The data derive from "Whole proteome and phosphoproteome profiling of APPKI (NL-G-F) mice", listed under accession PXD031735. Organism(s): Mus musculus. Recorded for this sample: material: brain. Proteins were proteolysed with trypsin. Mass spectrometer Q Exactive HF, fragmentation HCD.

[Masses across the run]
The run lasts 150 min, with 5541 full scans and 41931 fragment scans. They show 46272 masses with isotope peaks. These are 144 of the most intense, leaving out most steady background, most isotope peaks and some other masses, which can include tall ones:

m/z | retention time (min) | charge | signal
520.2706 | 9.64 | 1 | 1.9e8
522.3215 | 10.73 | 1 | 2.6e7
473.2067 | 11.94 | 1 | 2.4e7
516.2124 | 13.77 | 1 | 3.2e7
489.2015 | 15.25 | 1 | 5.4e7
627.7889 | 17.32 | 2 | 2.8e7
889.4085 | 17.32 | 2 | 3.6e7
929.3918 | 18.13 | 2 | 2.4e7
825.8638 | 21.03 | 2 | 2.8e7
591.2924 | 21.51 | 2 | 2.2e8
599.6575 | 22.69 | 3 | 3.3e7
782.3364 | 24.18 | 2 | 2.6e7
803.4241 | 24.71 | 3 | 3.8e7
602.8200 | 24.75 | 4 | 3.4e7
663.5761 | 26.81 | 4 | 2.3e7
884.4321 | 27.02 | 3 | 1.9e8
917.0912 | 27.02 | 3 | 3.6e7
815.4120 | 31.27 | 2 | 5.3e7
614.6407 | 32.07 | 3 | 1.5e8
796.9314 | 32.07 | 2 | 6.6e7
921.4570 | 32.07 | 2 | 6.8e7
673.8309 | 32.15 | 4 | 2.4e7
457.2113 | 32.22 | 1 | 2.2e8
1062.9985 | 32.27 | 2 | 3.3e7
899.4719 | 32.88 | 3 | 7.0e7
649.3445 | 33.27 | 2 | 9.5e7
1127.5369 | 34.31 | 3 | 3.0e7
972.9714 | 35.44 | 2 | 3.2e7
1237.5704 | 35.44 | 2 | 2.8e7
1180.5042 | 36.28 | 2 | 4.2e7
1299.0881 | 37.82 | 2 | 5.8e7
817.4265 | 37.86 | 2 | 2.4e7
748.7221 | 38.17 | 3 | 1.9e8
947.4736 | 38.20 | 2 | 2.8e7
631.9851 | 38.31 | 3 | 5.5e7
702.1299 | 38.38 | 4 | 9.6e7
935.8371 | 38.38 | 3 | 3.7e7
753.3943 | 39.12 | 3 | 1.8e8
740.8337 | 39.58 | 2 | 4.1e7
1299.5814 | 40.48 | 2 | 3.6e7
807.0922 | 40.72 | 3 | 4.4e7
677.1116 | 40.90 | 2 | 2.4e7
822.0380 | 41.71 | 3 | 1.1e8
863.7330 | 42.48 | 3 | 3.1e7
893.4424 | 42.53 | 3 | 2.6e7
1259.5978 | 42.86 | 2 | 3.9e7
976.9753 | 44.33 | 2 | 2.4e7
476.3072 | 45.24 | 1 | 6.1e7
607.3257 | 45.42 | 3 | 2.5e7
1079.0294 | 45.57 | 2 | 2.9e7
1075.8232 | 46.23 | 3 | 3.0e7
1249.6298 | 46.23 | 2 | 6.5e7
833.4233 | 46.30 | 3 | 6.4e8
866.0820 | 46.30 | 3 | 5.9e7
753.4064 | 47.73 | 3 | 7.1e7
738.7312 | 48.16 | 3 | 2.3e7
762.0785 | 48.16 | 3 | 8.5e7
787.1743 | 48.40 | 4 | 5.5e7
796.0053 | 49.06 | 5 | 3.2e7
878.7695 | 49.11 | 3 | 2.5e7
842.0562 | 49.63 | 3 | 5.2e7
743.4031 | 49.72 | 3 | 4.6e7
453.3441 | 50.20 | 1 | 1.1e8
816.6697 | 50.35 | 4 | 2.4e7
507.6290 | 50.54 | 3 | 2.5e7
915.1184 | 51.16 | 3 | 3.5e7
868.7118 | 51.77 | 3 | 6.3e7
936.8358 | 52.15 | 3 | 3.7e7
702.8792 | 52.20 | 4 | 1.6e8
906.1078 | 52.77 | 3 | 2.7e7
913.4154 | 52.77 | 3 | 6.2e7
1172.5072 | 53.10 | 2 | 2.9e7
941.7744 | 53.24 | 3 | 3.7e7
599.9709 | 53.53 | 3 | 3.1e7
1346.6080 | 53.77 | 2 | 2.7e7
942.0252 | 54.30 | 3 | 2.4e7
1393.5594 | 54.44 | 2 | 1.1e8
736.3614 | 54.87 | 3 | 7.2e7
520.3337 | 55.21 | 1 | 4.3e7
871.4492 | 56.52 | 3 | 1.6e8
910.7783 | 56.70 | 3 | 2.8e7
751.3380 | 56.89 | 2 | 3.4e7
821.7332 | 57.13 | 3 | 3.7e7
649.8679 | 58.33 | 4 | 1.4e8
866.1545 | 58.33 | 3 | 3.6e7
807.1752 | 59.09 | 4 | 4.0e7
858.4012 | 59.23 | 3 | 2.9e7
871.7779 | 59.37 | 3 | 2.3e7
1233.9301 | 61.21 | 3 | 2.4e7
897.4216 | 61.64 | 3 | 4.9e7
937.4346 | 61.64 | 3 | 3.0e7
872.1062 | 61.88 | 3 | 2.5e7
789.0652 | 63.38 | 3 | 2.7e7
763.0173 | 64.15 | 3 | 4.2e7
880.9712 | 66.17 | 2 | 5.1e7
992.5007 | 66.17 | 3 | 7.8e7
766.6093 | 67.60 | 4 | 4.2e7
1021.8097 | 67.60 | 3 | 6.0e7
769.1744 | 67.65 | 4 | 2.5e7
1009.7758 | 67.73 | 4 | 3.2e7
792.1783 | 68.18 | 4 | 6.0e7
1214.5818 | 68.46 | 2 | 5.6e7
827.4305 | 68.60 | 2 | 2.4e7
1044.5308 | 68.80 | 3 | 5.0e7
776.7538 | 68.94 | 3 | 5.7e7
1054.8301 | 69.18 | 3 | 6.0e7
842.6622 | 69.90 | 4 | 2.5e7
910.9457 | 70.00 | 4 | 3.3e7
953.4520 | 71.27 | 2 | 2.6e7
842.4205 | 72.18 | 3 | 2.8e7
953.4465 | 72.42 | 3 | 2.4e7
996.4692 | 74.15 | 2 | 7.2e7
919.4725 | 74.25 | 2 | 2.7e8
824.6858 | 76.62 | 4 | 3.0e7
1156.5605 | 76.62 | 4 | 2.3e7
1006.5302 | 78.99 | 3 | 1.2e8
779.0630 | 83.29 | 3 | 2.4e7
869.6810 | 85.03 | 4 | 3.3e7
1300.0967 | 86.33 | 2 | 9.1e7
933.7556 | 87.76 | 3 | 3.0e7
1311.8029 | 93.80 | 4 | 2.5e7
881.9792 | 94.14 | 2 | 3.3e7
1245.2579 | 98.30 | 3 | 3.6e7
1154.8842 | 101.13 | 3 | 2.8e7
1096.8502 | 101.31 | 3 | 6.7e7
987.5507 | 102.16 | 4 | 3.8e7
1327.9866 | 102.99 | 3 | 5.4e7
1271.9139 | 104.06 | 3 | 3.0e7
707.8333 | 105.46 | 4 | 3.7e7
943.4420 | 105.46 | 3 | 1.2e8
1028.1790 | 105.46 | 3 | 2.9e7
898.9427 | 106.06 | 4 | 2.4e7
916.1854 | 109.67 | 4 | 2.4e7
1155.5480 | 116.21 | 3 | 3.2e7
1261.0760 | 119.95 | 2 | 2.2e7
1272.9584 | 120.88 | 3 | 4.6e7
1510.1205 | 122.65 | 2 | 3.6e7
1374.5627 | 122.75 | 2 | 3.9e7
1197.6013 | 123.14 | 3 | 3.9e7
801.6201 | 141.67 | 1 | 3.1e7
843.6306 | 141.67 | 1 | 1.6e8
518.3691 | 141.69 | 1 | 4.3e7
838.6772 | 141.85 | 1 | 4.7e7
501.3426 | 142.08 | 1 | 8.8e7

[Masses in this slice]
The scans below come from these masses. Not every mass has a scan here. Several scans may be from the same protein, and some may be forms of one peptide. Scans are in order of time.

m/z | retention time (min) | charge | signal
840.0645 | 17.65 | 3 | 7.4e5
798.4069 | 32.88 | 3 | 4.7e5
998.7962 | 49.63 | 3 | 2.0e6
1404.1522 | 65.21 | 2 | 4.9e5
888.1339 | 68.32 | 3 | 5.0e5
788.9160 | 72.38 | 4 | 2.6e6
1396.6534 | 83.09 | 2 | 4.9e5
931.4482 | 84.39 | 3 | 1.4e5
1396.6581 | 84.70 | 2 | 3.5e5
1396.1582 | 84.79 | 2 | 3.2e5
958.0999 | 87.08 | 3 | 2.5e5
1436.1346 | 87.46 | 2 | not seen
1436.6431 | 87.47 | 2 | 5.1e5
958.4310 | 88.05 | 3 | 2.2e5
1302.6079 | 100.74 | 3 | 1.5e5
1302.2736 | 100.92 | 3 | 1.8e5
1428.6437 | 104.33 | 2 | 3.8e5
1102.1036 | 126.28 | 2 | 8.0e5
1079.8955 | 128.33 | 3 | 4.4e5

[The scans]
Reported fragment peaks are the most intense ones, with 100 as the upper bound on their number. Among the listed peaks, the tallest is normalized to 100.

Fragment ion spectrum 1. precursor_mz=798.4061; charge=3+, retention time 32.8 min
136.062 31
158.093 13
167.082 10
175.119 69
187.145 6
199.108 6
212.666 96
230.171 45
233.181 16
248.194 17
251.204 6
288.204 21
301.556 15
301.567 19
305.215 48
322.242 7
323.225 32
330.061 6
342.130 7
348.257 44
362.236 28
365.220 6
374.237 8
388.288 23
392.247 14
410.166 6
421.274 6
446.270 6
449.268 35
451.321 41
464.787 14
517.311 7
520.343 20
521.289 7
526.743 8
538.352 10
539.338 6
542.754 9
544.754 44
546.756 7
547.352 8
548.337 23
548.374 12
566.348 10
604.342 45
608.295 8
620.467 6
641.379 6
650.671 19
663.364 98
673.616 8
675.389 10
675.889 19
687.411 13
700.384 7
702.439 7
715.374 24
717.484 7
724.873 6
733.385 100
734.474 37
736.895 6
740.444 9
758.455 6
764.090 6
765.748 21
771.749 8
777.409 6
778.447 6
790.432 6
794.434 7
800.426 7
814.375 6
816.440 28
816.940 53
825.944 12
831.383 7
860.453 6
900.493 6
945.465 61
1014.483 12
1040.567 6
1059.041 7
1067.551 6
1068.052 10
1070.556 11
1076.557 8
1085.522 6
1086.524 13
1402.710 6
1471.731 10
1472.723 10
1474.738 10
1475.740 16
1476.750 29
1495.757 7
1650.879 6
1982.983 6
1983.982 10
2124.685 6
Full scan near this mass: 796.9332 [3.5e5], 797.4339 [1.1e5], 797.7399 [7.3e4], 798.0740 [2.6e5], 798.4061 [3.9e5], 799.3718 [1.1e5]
Best hit: (+304.21)-GSVN(+0.98)GGK(+304.21)AS(+79.97)PDESQTLR with an M+1 precursor (highly likely, 90%)
Source protein: Disks large-associated protein 1 (Dlgap1, Q9D415)
Ions assigned: 175.119 y1, 288.204 y2, 517.311 y4, 604.342 y5, 733.385 y6, 945.465 y8, 362.236 b1, 449.268 b2, 548.337 b3, 663.364 b4, 777.409 b6, 158.093 y1-NH3, 715.374 y6-H2O, 831.383 y7-NH3, 1014.483 y9-H3PO4, 1085.522 y10-H3PO4, 816.440 y13-H3PO4 2+, 675.389 b9-H3PO4 2+, 421.274 a2, 520.343 a3, 342.130 int. PDE, 547.352 int. GGK(+304.21), 305.215 tag ion, 675.889 b9-H3PO4 2+ isotope, 816.940 y13-H3PO4 2+ isotope, 1086.524 y10-H3PO4 isotope

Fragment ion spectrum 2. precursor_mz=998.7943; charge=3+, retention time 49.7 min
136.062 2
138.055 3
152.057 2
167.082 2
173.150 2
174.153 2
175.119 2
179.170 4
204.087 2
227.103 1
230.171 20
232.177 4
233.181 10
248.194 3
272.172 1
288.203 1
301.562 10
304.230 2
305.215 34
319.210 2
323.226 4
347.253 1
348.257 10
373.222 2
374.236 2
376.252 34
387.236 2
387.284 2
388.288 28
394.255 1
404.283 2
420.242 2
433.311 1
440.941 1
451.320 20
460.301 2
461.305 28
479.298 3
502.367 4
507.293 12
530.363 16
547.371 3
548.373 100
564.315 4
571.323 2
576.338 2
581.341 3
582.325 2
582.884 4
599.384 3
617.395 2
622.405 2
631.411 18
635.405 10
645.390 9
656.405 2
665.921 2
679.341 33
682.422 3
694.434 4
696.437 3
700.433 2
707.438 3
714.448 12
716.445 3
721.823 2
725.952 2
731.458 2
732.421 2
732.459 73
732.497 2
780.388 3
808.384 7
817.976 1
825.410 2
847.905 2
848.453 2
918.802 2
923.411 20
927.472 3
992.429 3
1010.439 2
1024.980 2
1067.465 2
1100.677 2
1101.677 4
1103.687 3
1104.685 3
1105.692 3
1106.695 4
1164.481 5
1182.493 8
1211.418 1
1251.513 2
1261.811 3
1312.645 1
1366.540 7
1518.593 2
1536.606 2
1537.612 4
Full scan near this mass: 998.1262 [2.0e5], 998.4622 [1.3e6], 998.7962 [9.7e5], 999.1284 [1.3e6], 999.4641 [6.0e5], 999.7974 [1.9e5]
Best hit: (+304.21)-AMGDEDSGDS(+79.97)DTS(+79.97)PK(+304.21)PSPK(+304.21) with an M+1 precursor (highly likely, 95%)
Source protein: Disks large-associated protein 1 (Dlgap1, Q9D415)
Ions assigned: 451.320 y1, 548.373 y2, 635.405 y3, 732.459 y4, 582.884 y5 2+, 1261.811 y6, 631.411 y6 2+, 376.252 b1, 507.293 b2, 564.315 b3, 679.341 b4, 808.384 b5, 923.411 b6, 1010.439 b7, 1067.465 b8, 1182.493 b9, 433.311 y1-H2O, 530.363 y2-H2O, 617.395 y3-H2O, 714.448 y4-H2O, 622.405 y6-H2O 2+, 665.921 y7-H3PO4 2+, 716.445 y8-H3PO4 2+, 992.429 b7-H2O, 1164.481 b9-H2O, 1251.513 b10-H3PO4, 1366.540 b11-H3PO4, 348.257 a1, 479.298 a2, 780.388 a5, 305.215 tag ion

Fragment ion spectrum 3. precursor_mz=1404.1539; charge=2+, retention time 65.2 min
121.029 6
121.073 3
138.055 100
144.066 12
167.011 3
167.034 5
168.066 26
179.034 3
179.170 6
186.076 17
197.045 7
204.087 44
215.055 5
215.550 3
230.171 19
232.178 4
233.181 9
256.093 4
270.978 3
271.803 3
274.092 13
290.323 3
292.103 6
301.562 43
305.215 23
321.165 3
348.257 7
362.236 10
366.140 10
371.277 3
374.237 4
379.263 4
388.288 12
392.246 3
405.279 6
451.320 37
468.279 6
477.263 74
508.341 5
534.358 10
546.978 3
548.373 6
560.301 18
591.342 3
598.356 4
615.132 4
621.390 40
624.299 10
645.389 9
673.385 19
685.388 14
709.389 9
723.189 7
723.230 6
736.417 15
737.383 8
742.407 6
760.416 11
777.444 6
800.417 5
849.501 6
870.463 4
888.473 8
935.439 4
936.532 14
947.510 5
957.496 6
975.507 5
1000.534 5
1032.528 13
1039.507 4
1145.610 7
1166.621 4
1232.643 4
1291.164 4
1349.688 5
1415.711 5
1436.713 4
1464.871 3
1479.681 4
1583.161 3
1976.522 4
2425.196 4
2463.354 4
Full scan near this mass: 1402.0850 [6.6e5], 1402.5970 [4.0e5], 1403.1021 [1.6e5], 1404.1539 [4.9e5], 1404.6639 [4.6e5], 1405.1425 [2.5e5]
Best hit: (+304.21)-GDM(+15.99)ISQSGLS(+79.97)NSTESLDSM(+15.99)K(+304.21) (about even, 40%); alternatively (+304.21)-GDM(+15.99)ISQSGLSNS(+79.97)TESLDSM(+15.99)K(+304.21) (less likely, 30%); alternatively (+304.21)-GDM(+15.99)ISQSGLSNST(+79.97)ESLDSM(+15.99)K(+304.21) (less likely, 25%)
Source protein: Disks large-associated protein 1 (Dlgap1, Q9D415)
Ions assigned for the leading candidate: 451.320 y1, 598.356 y2, 685.388 y3, 800.417 y4, 1000.534 y6, 362.236 b1, 477.263 b2, 624.299 b3, 737.383 b4, 1039.507 b7, 534.358 y2-CH4SO, 621.390 y3-CH4SO, 736.417 y4-CH4SO, 849.501 y5-CH4SO, 936.532 y6-CH4SO, 1166.621 y8-CH4SO, 560.301 b3-CH4SO, 673.385 b4-CH4SO, 760.416 b5-CH4SO, 888.473 b6-CH4SO, 935.439 b6-NH3, 975.507 b7-CH4SO, 1032.528 b8-CH4SO, 1145.610 b9-CH4SO, 709.389 a4, 305.215 tag ion

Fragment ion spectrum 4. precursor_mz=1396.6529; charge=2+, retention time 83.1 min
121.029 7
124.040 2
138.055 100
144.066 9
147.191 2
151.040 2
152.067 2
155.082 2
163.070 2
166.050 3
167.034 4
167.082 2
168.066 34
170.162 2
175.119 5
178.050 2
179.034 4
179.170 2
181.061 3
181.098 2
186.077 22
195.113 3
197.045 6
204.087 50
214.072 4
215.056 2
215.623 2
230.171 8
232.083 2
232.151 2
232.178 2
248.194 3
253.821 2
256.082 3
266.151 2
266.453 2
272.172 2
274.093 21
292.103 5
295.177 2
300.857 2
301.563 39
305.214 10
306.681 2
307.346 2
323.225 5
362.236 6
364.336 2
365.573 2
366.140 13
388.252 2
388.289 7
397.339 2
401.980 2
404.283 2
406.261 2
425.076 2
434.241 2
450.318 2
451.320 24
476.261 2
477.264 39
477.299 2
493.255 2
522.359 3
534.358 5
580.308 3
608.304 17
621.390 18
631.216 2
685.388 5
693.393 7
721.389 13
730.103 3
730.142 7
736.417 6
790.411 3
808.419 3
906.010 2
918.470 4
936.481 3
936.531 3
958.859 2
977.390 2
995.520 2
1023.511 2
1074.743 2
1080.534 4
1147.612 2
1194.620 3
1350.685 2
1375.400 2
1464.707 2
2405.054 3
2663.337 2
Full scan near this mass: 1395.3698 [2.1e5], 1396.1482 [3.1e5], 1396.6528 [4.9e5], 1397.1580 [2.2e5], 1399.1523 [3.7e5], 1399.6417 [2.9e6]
Best hit: (+304.21)-GDMISQSGLSNSTES(+79.97)LDSM(+15.99)K(+304.21) with an M+1 precursor (less likely, 30%); alternatively (+304.21)-GDMISQSGLS(+79.97)N(+0.98)STESLDSM(+15.99)K(+304.21) (less likely, 25%); alternatively (+304.21)-GDMISQSGLSNST(+79.97)ESLDSM(+15.99)K(+304.21) with an M+1 precursor (less likely, 15%); alternatively (+304.21)-GDMISQSGLS(+79.97)NSTESLDSM(+15.99)K(+304.21) with an M+1 precursor (less likely, 10%)
Source protein: Disks large-associated protein 1 (Dlgap1, Q9D415), if the peptide is right
Ions assigned for the leading candidate: 451.320 y1, 685.388 y3, 362.236 b1, 477.264 b2, 608.304 b3, 721.389 b4, 808.419 b5, 936.481 b6, 1023.511 b7, 1080.534 b8, 534.358 y2-CH4SO, 621.390 y3-CH4SO, 736.417 y4-CH4SO, 790.411 b5-H2O, 918.470 b6-H2O, 1464.707 b12-NH3, 580.308 a3, 693.393 a4, 995.520 a7, 305.214 tag ion

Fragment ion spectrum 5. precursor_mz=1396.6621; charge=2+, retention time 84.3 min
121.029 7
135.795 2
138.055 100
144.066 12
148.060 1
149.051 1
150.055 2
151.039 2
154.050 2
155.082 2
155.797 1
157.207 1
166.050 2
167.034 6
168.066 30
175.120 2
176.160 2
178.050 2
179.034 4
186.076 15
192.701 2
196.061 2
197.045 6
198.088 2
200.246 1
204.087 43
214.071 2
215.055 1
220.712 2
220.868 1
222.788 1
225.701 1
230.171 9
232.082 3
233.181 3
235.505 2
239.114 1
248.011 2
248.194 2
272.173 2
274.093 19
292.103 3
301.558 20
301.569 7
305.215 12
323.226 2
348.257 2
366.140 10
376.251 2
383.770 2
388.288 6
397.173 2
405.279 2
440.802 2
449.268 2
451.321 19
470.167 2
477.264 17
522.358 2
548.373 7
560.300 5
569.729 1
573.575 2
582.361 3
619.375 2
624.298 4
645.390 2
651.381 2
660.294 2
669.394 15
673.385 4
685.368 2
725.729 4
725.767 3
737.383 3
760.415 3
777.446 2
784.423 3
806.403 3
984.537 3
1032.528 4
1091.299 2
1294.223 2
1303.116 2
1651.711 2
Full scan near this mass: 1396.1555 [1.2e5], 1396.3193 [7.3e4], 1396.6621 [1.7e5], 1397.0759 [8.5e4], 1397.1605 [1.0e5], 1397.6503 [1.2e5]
Best hit: (+304.21)-GDM(+15.99)ISQSGLS(+79.97)NSTESLDSMK(+304.21) with an M+1 precursor (less likely, 20%); alternatively (+304.21)-GDM(+15.99)ISQSGLSNS(+79.97)TESLDSMK(+304.21) with an M+1 precursor (less likely, 20%); alternatively (+304.21)-GDM(+15.99)ISQSGLSNST(+79.97)ESLDSMK(+304.21) with an M+1 precursor (less likely, 15%); alternatively (+304.21)-GDM(+15.99)IS(+79.97)QSGLSNSTESLDSMK(+304.21) with an M+1 precursor (less likely, 15%)
Source protein: Disks large-associated protein 1 (Dlgap1, Q9D415), if the peptide is right
Ions assigned for the leading candidate: 451.321 y1, 582.361 y2, 669.394 y3, 784.423 y4, 984.537 y6, 477.264 b2, 624.298 b3, 737.383 b4, 651.381 y3-H2O, 560.300 b3-CH4SO, 673.385 b4-CH4SO, 760.415 b5-CH4SO, 806.403 b5-H2O, 1032.528 b8-CH4SO, 449.268 a2, 305.215 tag ion

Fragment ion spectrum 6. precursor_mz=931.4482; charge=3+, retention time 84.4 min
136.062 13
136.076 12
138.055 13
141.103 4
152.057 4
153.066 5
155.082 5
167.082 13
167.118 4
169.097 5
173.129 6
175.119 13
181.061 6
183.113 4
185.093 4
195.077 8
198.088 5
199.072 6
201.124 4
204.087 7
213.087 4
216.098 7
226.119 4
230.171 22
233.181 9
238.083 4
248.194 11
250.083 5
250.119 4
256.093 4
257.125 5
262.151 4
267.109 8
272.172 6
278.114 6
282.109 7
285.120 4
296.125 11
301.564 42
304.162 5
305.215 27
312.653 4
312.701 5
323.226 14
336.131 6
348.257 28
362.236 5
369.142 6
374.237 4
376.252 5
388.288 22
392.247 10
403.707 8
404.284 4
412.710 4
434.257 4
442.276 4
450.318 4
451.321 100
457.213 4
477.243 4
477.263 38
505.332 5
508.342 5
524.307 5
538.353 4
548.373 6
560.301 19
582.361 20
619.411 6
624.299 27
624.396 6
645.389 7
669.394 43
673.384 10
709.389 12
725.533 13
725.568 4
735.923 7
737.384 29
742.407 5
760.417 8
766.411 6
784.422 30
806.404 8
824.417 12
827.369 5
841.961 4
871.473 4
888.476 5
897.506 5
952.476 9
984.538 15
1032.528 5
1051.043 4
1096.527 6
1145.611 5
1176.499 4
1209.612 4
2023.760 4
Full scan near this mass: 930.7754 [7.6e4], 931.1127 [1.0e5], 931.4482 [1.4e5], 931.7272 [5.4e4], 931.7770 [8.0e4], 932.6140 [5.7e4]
Best hit: (+304.21)-GDM(+15.99)ISQSGLSNS(+79.97)TESLDSMK(+304.21) with an M+1 precursor (less likely, 35%); alternatively (+304.21)-GDM(+15.99)ISQSGLS(+79.97)NSTESLDSMK(+304.21) with an M+1 precursor (less likely, 30%); alternatively (+304.21)-GDM(+15.99)ISQSGLSNST(+79.97)ESLDSMK(+304.21) with an M+1 precursor (less likely, 20%)
Source protein: Disks large-associated protein 1 (Dlgap1, Q9D415)
Ions assigned for the leading candidate: 451.321 y1, 582.361 y2, 669.394 y3, 784.422 y4, 897.506 y5, 984.538 y6, 362.236 b1, 477.263 b2, 624.299 b3, 737.384 b4, 824.417 b5, 952.476 b6, 1096.527 b8, 1209.612 b9, 766.411 y4-H2O, 560.301 b3-CH4SO, 673.384 b4-CH4SO, 760.417 b5-CH4SO, 806.404 b5-H2O, 888.476 b6-CH4SO, 1032.528 b8-CH4SO, 1145.611 b9-CH4SO, 709.389 a4, 305.215 tag ion

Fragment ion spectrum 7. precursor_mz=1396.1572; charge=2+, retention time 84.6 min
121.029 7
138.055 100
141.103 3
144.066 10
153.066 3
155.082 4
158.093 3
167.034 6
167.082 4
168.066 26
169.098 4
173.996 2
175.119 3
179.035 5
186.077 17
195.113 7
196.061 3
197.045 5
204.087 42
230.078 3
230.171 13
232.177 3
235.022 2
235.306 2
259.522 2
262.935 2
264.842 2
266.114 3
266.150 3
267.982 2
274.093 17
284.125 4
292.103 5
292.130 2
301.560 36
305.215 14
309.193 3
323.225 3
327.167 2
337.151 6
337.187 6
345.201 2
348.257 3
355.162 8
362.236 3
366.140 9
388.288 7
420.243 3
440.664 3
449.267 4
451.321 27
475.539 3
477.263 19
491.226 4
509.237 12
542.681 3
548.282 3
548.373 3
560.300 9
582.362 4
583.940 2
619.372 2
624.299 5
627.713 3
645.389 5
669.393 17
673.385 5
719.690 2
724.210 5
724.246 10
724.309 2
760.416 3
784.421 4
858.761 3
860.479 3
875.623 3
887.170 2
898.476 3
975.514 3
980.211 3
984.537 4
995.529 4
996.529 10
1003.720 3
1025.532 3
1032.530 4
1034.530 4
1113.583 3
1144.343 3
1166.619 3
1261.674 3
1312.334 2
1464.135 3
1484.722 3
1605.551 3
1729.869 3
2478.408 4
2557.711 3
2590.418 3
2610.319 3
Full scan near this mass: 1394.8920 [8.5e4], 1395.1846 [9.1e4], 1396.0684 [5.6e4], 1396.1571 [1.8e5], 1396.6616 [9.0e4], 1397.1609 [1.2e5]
Best hit: (+304.21)-GDM(+15.99)ISQSGLS(+79.97)NSTESLDSMK(+304.21) (less likely, 30%); alternatively (+304.21)-GDM(+15.99)ISQSGLSNS(+79.97)TESLDSMK(+304.21) (less likely, 30%); alternatively (+304.21)-GDM(+15.99)ISQSGLSNST(+79.97)ESLDSMK(+304.21) (less likely, 15%); alternatively (+304.21)-GDM(+15.99)IS(+79.97)QSGLSNSTESLDSMK(+304.21) (less likely, 5%)
Source protein: Disks large-associated protein 1 (Dlgap1, Q9D415)
Ions assigned for the leading candidate: 451.321 y1, 582.362 y2, 669.393 y3, 784.421 y4, 984.537 y6, 1113.583 y7, 362.236 b1, 477.263 b2, 624.299 b3, 1484.722 y11-H3PO4, 560.300 b3-CH4SO, 673.385 b4-CH4SO, 760.416 b5-CH4SO, 975.514 b7-CH4SO, 1032.530 b8-CH4SO, 449.267 a2, 305.215 tag ion

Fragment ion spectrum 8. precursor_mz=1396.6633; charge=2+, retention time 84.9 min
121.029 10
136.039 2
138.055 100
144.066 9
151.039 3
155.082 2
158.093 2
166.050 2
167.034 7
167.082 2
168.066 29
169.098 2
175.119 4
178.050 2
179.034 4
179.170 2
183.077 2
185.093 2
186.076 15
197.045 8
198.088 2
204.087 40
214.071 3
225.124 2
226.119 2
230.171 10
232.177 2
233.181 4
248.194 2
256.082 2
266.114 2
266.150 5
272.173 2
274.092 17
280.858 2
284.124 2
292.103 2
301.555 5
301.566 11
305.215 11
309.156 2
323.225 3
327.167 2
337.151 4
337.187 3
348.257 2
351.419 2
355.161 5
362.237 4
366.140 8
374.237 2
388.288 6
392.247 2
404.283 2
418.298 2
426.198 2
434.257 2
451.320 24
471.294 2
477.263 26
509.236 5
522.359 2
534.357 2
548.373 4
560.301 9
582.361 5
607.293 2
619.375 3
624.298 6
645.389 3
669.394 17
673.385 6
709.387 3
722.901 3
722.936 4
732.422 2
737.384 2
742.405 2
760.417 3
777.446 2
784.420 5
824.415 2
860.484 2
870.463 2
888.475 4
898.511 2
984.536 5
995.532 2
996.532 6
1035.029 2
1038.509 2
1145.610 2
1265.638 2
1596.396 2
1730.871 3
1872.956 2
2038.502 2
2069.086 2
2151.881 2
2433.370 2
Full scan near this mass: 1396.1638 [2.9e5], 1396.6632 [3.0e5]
Best hit: (+304.21)-GDM(+15.99)ISQSGLSNS(+79.97)TESLDSMK(+304.21) with an M+1 precursor (less likely, 30%); alternatively (+304.21)-GDM(+15.99)ISQSGLS(+79.97)NSTESLDSMK(+304.21) with an M+1 precursor (less likely, 30%); alternatively (+304.21)-GDM(+15.99)ISQSGLSNST(+79.97)ESLDSMK(+304.21) with an M+1 precursor (less likely, 20%); alternatively (+304.21)-GDM(+15.99)ISQS(+79.97)GLSNSTESLDSMK(+304.21) with an M+1 precursor (less likely, 15%)
Source protein: Disks large-associated protein 1 (Dlgap1, Q9D415)
Ions assigned for the leading candidate: 451.320 y1, 582.361 y2, 669.394 y3, 784.420 y4, 984.536 y6, 362.237 b1, 477.263 b2, 624.298 b3, 737.384 b4, 824.415 b5, 560.301 b3-CH4SO, 673.385 b4-CH4SO, 760.417 b5-CH4SO, 888.475 b6-CH4SO, 1145.610 b9-CH4SO, 709.387 a4, 305.215 tag ion

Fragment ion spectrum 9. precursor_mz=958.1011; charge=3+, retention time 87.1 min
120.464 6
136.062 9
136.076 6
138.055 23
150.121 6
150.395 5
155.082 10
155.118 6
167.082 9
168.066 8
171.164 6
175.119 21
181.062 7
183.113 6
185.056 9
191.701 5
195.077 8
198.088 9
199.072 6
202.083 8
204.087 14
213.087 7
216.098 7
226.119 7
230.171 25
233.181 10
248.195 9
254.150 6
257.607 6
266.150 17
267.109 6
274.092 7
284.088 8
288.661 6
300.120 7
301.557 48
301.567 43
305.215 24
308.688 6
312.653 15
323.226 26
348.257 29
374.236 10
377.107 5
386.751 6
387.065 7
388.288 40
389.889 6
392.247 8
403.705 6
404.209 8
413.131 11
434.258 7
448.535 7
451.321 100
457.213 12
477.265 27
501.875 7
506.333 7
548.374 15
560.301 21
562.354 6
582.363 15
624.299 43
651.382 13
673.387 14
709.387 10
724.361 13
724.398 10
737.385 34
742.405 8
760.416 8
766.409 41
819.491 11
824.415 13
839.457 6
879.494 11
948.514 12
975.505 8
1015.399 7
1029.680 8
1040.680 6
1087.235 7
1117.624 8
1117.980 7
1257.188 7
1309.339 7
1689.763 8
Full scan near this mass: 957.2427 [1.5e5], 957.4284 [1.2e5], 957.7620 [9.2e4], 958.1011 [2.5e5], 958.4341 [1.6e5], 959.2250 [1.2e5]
Best hit: (+304.21)-GDM(+15.99)ISQS(+79.97)GLSNSTESLDS(+79.97)MK(+304.21) with an M+1 precursor (less likely, 25%); alternatively (+304.21)-GDM(+15.99)ISQSGLSNSTES(+79.97)LDS(+79.97)MK(+304.21) with an M+1 precursor (less likely, 25%); alternatively (+304.21)-GDM(+15.99)ISQSGLSNST(+79.97)ESLDS(+79.97)MK(+304.21) with an M+1 precursor (less likely, 10%); alternatively (+304.21)-GDM(+15.99)ISQSGLS(+79.97)NSTESLDS(+79.97)MK(+304.21) with an M+1 precursor (less likely, 5%)
Source protein: Disks large-associated protein 1 (Dlgap1, Q9D415), if the peptide is right
Ions assigned for the leading candidate: 451.321 y1, 582.363 y2, 477.265 b2, 624.299 b3, 737.385 b4, 824.415 b5, 651.382 y3-H3PO4, 766.409 y4-H3PO4, 879.494 y5-H3PO4, 560.301 b3-CH4SO, 673.387 b4-CH4SO, 760.416 b5-CH4SO, 709.387 a4, 305.215 tag ion

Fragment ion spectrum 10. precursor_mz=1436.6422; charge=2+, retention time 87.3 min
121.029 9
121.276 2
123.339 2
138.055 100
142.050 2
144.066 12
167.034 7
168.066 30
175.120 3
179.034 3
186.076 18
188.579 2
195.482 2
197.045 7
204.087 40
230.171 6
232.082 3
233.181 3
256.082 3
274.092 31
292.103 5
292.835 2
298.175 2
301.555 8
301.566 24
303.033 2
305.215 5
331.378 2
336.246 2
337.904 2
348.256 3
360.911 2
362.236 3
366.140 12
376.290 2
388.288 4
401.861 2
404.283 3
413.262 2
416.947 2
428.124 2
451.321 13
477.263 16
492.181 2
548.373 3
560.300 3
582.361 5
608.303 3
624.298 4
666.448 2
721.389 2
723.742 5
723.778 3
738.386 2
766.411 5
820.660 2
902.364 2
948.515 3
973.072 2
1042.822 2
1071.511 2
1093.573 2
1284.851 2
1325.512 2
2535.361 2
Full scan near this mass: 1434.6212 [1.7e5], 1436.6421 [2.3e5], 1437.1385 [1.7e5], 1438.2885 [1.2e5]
Best hit: none found

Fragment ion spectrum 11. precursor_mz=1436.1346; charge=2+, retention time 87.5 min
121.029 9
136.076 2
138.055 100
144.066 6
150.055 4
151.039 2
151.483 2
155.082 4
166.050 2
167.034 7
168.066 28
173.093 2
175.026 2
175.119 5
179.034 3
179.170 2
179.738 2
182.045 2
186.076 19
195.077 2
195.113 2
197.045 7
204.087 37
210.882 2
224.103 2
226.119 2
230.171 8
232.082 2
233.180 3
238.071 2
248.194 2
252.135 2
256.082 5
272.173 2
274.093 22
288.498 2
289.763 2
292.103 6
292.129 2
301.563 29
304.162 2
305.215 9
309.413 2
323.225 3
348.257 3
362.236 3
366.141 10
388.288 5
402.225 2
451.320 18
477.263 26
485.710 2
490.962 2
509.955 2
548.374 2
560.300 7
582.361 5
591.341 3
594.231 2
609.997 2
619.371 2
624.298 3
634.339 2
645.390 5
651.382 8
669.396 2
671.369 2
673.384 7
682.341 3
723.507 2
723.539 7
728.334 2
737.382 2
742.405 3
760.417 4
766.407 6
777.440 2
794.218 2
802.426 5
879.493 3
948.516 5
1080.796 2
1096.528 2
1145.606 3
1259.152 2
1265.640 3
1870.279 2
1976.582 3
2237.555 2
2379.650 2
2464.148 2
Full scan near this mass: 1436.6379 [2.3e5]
Best hit: (+304.21)-GDM(+15.99)ISQSGLS(+79.97)NSTESLDS(+79.97)MK(+304.21) (less likely, 25%); alternatively (+304.21)-GDM(+15.99)ISQSGLSNSTES(+79.97)LDS(+79.97)MK(+304.21) (less likely, 15%); alternatively (+304.21)-GDM(+15.99)ISQSGLSNS(+79.97)TESLDS(+79.97)MK(+304.21) (less likely, 15%); alternatively (+304.21)-GDM(+15.99)ISQSGLSNST(+79.97)ESLDS(+79.97)MK(+304.21) (less likely, 10%)
Source protein: Disks large-associated protein 1 (Dlgap1, Q9D415), if the peptide is right
Ions assigned for the leading candidate: 451.320 y1, 582.361 y2, 362.236 b1, 477.263 b2, 624.298 b3, 737.382 b4, 1096.528 b8, 651.382 y3-H3PO4, 766.407 y4-H3PO4, 879.493 y5-H3PO4, 560.300 b3-CH4SO, 673.384 b4-CH4SO, 760.417 b5-CH4SO, 305.215 tag ion

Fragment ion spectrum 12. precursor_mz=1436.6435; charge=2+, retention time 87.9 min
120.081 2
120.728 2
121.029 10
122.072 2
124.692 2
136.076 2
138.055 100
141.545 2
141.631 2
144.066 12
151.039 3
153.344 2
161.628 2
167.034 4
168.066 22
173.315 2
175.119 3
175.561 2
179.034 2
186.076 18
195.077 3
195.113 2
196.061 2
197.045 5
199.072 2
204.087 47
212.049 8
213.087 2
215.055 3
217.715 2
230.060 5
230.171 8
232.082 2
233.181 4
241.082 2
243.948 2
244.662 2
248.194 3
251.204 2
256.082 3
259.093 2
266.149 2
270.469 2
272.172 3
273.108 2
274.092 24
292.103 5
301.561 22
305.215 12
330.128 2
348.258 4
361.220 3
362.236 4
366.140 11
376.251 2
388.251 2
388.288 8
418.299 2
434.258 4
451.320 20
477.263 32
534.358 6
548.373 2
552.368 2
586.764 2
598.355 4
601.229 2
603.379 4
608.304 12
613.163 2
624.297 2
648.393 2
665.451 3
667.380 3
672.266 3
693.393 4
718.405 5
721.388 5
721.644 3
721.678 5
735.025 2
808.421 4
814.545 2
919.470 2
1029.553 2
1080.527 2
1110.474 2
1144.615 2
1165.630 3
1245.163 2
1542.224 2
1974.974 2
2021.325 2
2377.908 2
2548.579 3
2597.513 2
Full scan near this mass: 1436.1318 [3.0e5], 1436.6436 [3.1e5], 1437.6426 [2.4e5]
Best hit: (+304.21)-GDMISQSGLS(+79.97)NSTESLDS(+79.97)M(+15.99)K(+304.21) with an M+1 precursor (less likely, 20%); alternatively (+304.21)-GDMISQSGLSNSTES(+79.97)LDS(+79.97)M(+15.99)K(+304.21) with an M+1 precursor (less likely, 10%); alternatively (+304.21)-GDMISQSGLSNS(+79.97)TESLDS(+79.97)M(+15.99)K(+304.21) with an M+1 precursor (less likely, 10%); alternatively (+304.21)-GDMISQSGLSNST(+79.97)ESLDS(+79.97)M(+15.99)K(+304.21) with an M+1 precursor (less likely, 10%)
Source protein: Disks large-associated protein 1 (Dlgap1, Q9D415), if the peptide is right
Ions assigned for the leading candidate: 451.320 y1, 598.355 y2, 362.236 b1, 477.263 b2, 608.304 b3, 721.388 b4, 808.421 b5, 1080.527 b8, 534.358 y2-CH4SO, 667.380 y3-H3PO4, 693.393 a4, 305.215 tag ion

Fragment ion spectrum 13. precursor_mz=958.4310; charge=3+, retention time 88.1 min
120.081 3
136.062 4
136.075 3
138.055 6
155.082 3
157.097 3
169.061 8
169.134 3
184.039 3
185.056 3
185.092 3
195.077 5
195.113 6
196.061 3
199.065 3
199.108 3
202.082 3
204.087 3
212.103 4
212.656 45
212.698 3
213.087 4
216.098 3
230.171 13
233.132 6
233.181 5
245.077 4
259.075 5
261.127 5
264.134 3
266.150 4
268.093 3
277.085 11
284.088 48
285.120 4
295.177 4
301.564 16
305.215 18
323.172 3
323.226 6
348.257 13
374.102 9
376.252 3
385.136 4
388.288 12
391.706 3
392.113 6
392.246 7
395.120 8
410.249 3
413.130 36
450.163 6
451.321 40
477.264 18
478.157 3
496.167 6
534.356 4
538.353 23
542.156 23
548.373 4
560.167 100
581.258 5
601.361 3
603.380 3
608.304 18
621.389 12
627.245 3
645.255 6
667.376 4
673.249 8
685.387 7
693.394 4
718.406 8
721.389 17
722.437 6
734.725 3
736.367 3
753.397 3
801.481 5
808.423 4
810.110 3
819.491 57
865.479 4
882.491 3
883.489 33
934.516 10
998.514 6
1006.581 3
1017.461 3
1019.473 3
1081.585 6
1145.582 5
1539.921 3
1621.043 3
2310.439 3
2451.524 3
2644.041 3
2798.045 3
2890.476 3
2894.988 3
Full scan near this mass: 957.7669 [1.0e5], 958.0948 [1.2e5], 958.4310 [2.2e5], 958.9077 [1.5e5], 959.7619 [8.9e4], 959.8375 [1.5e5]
Best hit: (+304.21)-GDMISQS(+79.97)GLSNSTES(+79.97)LDSM(+15.99)K(+304.21) with an M+2 precursor (less likely, 25%); alternatively (+304.21)-GDMISQS(+79.97)GLSNST(+79.97)ESLDSM(+15.99)K(+304.21) with an M+2 precursor (less likely, 10%); alternatively (+304.21)-GDMISQS(+79.97)GLSNS(+79.97)TESLDSM(+15.99)K(+304.21) with an M+2 precursor (less likely, 10%); alternatively (+304.21)-GDMISQS(+79.97)GLS(+79.97)NSTESLDSM(+15.99)K(+304.21) with an M+2 precursor (less likely, 5%)
Source protein: Disks large-associated protein 1 (Dlgap1, Q9D415), if the peptide is right
Ions assigned for the leading candidate: 451.321 y1, 685.387 y3, 477.264 b2, 608.304 b3, 721.389 b4, 808.423 b5, 534.356 y2-CH4SO, 621.389 y3-CH4SO, 667.376 y3-H2O, 391.706 y4-H2O 2+, 693.394 a4, 305.215 tag ion

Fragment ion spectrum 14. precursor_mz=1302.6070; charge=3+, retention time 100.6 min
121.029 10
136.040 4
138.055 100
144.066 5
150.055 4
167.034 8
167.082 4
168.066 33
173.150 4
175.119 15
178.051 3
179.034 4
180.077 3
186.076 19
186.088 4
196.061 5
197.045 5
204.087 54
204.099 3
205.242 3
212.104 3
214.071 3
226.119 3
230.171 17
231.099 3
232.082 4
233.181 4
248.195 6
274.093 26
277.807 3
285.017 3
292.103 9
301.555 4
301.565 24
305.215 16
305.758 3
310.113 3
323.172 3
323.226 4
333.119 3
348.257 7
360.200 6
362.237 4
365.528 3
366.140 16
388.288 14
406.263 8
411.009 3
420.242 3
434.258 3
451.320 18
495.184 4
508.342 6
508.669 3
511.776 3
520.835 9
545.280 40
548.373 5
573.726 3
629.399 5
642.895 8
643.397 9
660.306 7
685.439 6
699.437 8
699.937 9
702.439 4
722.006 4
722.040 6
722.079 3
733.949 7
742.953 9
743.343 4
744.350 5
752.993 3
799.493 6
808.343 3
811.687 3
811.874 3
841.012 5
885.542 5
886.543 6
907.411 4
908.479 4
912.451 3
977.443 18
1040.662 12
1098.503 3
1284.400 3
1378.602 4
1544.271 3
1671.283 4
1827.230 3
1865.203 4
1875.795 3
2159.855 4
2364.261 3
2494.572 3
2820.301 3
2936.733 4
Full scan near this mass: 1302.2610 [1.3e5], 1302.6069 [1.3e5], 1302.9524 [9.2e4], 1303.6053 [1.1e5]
Best hit: (+304.21)-TTTK(+304.21)PFISITAQSSTES(+79.97)AQDAY(+79.97)M(+15.99)DGQGQR with an M+2 precursor (less likely, 10%); alternatively (+304.21)-TTTK(+304.21)PFISIT(+79.97)AQSSTES(+79.97)AQDAYM(+15.99)DGQGQR with an M+2 precursor (less likely, 10%); alternatively (+304.21)-TTTK(+304.21)PFISITAQSS(+79.97)TES(+79.97)AQDAYM(+15.99)DGQGQR with an M+2 precursor (less likely, 5%); alternatively (+304.21)-TTTK(+304.21)PFISITAQS(+79.97)STES(+79.97)AQDAYM(+15.99)DGQGQR with an M+2 precursor (less likely, 5%)
Source protein: Disks large-associated protein 1 (Dlgap1, Q9D415), if the peptide is right
Ions assigned for the leading candidate: 175.119 y1, 360.200 y3, 545.280 y5, 660.306 y6, 406.263 b1, 1040.662 b4, 520.835 b4 2+, 642.895 b6 2+, 699.437 b7 2+, 742.953 b8 2+, 799.493 b9 2+, 885.542 b11 2+, 743.343 y7-CH4SO, 733.949 b8-H2O 2+, 841.012 b10-H2O 2+, 305.215 tag ion, 643.397 b6 2+ isotope, 699.937 b7 2+ isotope, 744.350 y7-CH4SO isotope

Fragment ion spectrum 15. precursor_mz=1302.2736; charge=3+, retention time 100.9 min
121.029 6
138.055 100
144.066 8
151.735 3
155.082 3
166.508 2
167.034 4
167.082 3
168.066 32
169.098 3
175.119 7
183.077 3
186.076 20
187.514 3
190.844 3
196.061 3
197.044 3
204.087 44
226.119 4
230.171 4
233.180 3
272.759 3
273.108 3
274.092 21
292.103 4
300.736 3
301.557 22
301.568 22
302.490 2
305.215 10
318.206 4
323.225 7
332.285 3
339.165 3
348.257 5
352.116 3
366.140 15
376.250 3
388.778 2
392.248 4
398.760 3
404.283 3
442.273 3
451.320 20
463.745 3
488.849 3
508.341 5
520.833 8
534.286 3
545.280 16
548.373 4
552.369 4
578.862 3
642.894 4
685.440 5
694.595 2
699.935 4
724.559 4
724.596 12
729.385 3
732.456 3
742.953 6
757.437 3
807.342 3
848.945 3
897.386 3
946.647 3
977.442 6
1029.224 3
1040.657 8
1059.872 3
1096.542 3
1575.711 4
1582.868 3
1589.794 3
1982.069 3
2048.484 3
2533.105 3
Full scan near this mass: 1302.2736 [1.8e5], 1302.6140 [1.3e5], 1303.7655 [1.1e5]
Best hit: (+304.21)-TTTK(+304.21)PFISITAQSSTES(+79.97)AQDAY(+79.97)M(+15.99)DGQGQR with an M+1 precursor (less likely, 10%); alternatively (+304.21)-TTTK(+304.21)PFISITAQS(+79.97)STES(+79.97)AQDAYM(+15.99)DGQGQR with an M+1 precursor (less likely, 5%); alternatively (+304.21)-TTTK(+304.21)PFISITAQSS(+79.97)TES(+79.97)AQDAYM(+15.99)DGQGQR with an M+1 precursor (less likely, 5%); alternatively (+304.21)-TTTK(+304.21)PFISIT(+79.97)AQSSTES(+79.97)AQDAYM(+15.99)DGQGQR with an M+1 precursor (less likely, 5%)
Source protein: Disks large-associated protein 1 (Dlgap1, Q9D415), if the peptide is right
Ions assigned for the leading candidate: 175.119 y1, 545.280 y5, 807.342 y7, 1040.657 b4, 520.833 b4 2+, 642.894 b6 2+, 742.953 b8 2+, 305.215 tag ion

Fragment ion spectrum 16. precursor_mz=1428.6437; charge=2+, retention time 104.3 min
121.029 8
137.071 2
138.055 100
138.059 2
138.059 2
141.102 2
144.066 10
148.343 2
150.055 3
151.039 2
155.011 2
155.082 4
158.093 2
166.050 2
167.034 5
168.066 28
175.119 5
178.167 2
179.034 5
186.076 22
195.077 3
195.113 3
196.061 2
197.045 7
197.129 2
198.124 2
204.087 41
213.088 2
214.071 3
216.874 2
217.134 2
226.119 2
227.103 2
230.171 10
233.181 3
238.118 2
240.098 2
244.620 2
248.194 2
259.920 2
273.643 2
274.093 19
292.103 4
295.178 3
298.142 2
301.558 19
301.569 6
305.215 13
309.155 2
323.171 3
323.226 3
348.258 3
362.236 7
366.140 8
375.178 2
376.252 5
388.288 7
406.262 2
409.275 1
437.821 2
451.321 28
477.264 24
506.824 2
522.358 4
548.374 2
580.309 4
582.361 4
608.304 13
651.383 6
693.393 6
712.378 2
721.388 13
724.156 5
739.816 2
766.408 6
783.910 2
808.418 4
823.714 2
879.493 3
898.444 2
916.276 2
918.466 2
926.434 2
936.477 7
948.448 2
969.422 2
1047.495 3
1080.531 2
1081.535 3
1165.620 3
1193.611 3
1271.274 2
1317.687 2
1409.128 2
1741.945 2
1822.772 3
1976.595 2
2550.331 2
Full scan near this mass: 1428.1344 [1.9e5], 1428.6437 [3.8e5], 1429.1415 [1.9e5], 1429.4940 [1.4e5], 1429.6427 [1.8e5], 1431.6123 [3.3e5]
Best hit: (+304.21)-GDMISQSGLS(+79.97)NSTESLDS(+79.97)MK(+304.21) with an M+1 precursor (less likely, 35%); alternatively (+304.21)-GDMISQSGLSNSTES(+79.97)LDS(+79.97)MK(+304.21) with an M+1 precursor (less likely, 25%); alternatively (+304.21)-GDMISQSGLSNS(+79.97)TESLDS(+79.97)MK(+304.21) with an M+1 precursor (less likely, 20%); alternatively (+304.21)-GDMISQSGLSNST(+79.97)ESLDS(+79.97)MK(+304.21) with an M+1 precursor (less likely, 20%)
Source protein: Disks large-associated protein 1 (Dlgap1, Q9D415)
Ions assigned for the leading candidate: 451.321 y1, 582.361 y2, 362.236 b1, 477.264 b2, 608.304 b3, 721.388 b4, 808.418 b5, 936.477 b6, 1080.531 b8, 1193.611 b9, 651.383 y3-H3PO4, 766.408 y4-H3PO4, 879.493 y5-H3PO4, 918.466 b6-H2O, 580.309 a3, 693.393 a4, 1165.620 a9, 305.215 tag ion, 1081.535 b8 isotope

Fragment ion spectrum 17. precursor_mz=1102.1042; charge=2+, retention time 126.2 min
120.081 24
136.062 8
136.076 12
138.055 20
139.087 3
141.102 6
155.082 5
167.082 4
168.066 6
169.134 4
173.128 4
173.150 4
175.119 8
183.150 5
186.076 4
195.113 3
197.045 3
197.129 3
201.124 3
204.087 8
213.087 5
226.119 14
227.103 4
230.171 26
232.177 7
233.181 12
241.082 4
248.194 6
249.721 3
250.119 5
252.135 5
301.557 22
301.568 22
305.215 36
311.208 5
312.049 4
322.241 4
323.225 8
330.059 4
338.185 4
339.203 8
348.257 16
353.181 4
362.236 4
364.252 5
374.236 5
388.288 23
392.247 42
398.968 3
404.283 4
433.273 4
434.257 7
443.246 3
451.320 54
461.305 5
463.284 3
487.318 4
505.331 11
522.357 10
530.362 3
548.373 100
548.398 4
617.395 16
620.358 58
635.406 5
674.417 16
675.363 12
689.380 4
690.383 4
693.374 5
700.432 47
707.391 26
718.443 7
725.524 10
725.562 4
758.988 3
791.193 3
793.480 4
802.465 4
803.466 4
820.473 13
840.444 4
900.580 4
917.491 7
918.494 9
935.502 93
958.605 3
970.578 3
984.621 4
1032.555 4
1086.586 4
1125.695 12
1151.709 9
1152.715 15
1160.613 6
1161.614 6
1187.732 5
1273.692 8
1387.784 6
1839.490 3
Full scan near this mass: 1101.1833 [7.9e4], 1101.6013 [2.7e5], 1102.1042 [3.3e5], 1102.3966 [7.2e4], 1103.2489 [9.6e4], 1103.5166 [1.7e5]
Best hit: (+304.21)-SLDSLDPAGLLT(+79.97)SPK(+304.21) with an M+1 precursor (more likely than not, 65%); alternatively (+304.21)-SLDSLDPAGLLTS(+79.97)PK(+304.21) with an M+1 precursor (less likely, 30%)
Source protein: Disks large-associated protein 1 (Dlgap1, Q9D415)
Ions assigned for the leading candidate: 451.320 y1, 548.373 y2, 635.406 y3, 392.247 b1, 505.331 b2, 620.358 b3, 707.391 b4, 820.473 b5, 935.502 b6, 1032.555 b7, 1160.613 b9, 1273.692 b10, 530.362 y2-H2O, 617.395 y3-H2O, 718.443 y4-H3PO4, 487.318 b2-H2O, 689.380 b4-H2O, 802.465 b5-H2O, 917.491 b6-H2O, 364.252 a1, 173.128 int. SL-CO, 201.124 int. SL, 213.087 int. DP, 226.119 int. PAG, 339.203 int. PAGL, 305.215 tag ion, 690.383 b4-H2O isotope, 803.466 b5-H2O isotope, 918.494 b6-H2O isotope, 1161.614 b9 isotope

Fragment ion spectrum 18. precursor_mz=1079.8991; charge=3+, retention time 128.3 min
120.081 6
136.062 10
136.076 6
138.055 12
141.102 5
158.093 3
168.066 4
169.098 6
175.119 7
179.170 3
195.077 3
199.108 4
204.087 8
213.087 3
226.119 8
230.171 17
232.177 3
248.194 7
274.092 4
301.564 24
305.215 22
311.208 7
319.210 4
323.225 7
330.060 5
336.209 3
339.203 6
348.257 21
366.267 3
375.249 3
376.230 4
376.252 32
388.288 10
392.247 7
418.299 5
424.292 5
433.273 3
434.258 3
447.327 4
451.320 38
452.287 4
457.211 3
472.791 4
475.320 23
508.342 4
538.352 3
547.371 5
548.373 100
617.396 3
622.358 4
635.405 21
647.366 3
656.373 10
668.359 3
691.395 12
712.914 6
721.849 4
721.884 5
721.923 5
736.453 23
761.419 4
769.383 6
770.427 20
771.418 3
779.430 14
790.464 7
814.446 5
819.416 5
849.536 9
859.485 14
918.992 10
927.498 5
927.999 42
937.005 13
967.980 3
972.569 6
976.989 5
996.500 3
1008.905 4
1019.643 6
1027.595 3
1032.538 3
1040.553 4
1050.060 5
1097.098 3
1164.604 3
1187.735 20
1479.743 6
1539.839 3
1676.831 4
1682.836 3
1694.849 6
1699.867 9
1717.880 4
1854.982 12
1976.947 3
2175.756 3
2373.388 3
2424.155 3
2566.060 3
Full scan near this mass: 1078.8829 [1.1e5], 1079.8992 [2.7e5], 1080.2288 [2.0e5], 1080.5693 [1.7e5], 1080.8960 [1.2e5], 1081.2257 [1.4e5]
Best hit: (+304.21)-AVSEVS(+79.97)INRSLDS(+79.97)LDPAGLLTSPK(+304.21) (more likely than not, 75%); alternatively (+304.21)-AVSEVSINRS(+79.97)LDS(+79.97)LDPAGLLTSPK(+304.21) (less likely, 10%); alternatively (+304.21)-AVSEVS(+79.97)INRS(+79.97)LDSLDPAGLLTSPK(+304.21) (less likely, 10%)
Source protein: Disks large-associated protein 1 (Dlgap1, Q9D415)
Ions assigned for the leading candidate: 451.320 y1, 548.373 y2, 635.405 y3, 736.453 y4, 849.536 y5, 1019.643 y7, 1187.735 y9, 376.252 b1, 475.320 b2, 691.395 b4, 790.464 b5, 617.396 y3-H2O, 859.485 b6-H3PO4, 972.569 b7-H3PO4, 721.923 b11-H3PO4 2+, 779.430 b12-H3PO4 2+, 819.416 b12-H2O 2+, 976.989 b15-H3PO4 2+, 348.257 a1, 447.327 a2, 141.102 int. PA-CO, 169.098 int. PA, 213.087 int. DP, 226.119 int. PAG, 339.203 int. PAGL, 452.287 int. PAGLL, 305.215 tag ion

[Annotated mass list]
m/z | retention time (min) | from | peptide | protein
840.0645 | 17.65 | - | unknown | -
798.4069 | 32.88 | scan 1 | (+304.21)-GSVN(+0.98)GGK(+304.21)AS(+79.97)PDESQTLR with an M+1 precursor | Dlgap1
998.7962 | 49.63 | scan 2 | (+304.21)-AMGDEDSGDS(+79.97)DTS(+79.97)PK(+304.21)PSPK(+304.21) with an M+1 precursor | Dlgap1
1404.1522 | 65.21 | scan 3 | (+304.21)-GDM(+15.99)ISQSGLS(+79.97)NSTESLDSM(+15.99)K(+304.21) (site uncertain) | Dlgap1
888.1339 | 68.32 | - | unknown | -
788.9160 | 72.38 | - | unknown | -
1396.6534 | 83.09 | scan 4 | (+304.21)-GDMISQSGLSNSTES(+79.97)LDSM(+15.99)K(+304.21) with an M+1 precursor (only a guess) | Dlgap1, if the peptide is right
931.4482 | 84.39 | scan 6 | (+304.21)-GDM(+15.99)ISQSGLSNS(+79.97)TESLDSMK(+304.21) with an M+1 precursor (site uncertain) | Dlgap1
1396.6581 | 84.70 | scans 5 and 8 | (+304.21)-GDM(+15.99)ISQSGLSNS(+79.97)TESLDSMK(+304.21) with an M+1 precursor (site uncertain) | Dlgap1
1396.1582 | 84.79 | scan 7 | (+304.21)-GDM(+15.99)ISQSGLS(+79.97)NSTESLDSMK(+304.21) (site uncertain) | Dlgap1
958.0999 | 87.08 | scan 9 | (+304.21)-GDM(+15.99)ISQS(+79.97)GLSNSTESLDS(+79.97)MK(+304.21) with an M+1 precursor (only a guess) | Dlgap1, if the peptide is right
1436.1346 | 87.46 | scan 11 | (+304.21)-GDM(+15.99)ISQSGLS(+79.97)NSTESLDS(+79.97)MK(+304.21) (only a guess) | Dlgap1, if the peptide is right
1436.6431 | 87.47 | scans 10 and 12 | (+304.21)-GDMISQSGLS(+79.97)NSTESLDS(+79.97)M(+15.99)K(+304.21) with an M+1 precursor (only a guess) | Dlgap1, if the peptide is right
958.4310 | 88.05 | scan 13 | (+304.21)-GDMISQS(+79.97)GLSNSTES(+79.97)LDSM(+15.99)K(+304.21) with an M+2 precursor (only a guess) | Dlgap1, if the peptide is right
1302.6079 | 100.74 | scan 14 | (+304.21)-TTTK(+304.21)PFISITAQSSTES(+79.97)AQDAY(+79.97)M(+15.99)DGQGQR with an M+2 precursor (only a guess) | Dlgap1, if the peptide is right
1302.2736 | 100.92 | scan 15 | (+304.21)-TTTK(+304.21)PFISITAQSSTES(+79.97)AQDAY(+79.97)M(+15.99)DGQGQR with an M+1 precursor (only a guess) | Dlgap1, if the peptide is right
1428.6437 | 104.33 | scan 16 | (+304.21)-GDMISQSGLS(+79.97)NSTESLDS(+79.97)MK(+304.21) with an M+1 precursor (site uncertain) | Dlgap1
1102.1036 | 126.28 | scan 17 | (+304.21)-SLDSLDPAGLLT(+79.97)SPK(+304.21) with an M+1 precursor (site uncertain) | Dlgap1
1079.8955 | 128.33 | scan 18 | (+304.21)-AVSEVS(+79.97)INRSLDS(+79.97)LDPAGLLTSPK(+304.21) (site uncertain) | Dlgap1

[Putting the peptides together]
- Scans 1, 2, 3, 6, 7, 8, 16, 17 and 18: 5 peptides of Disks large-associated protein 1 (Dlgap1, Q9D415). These scans cover residues 161-177, 356-374, 416-439 and 594-613 of its 992 residues. Scans 4, 5, 9, 11, 12, 13, 14 and 15 may belong here too.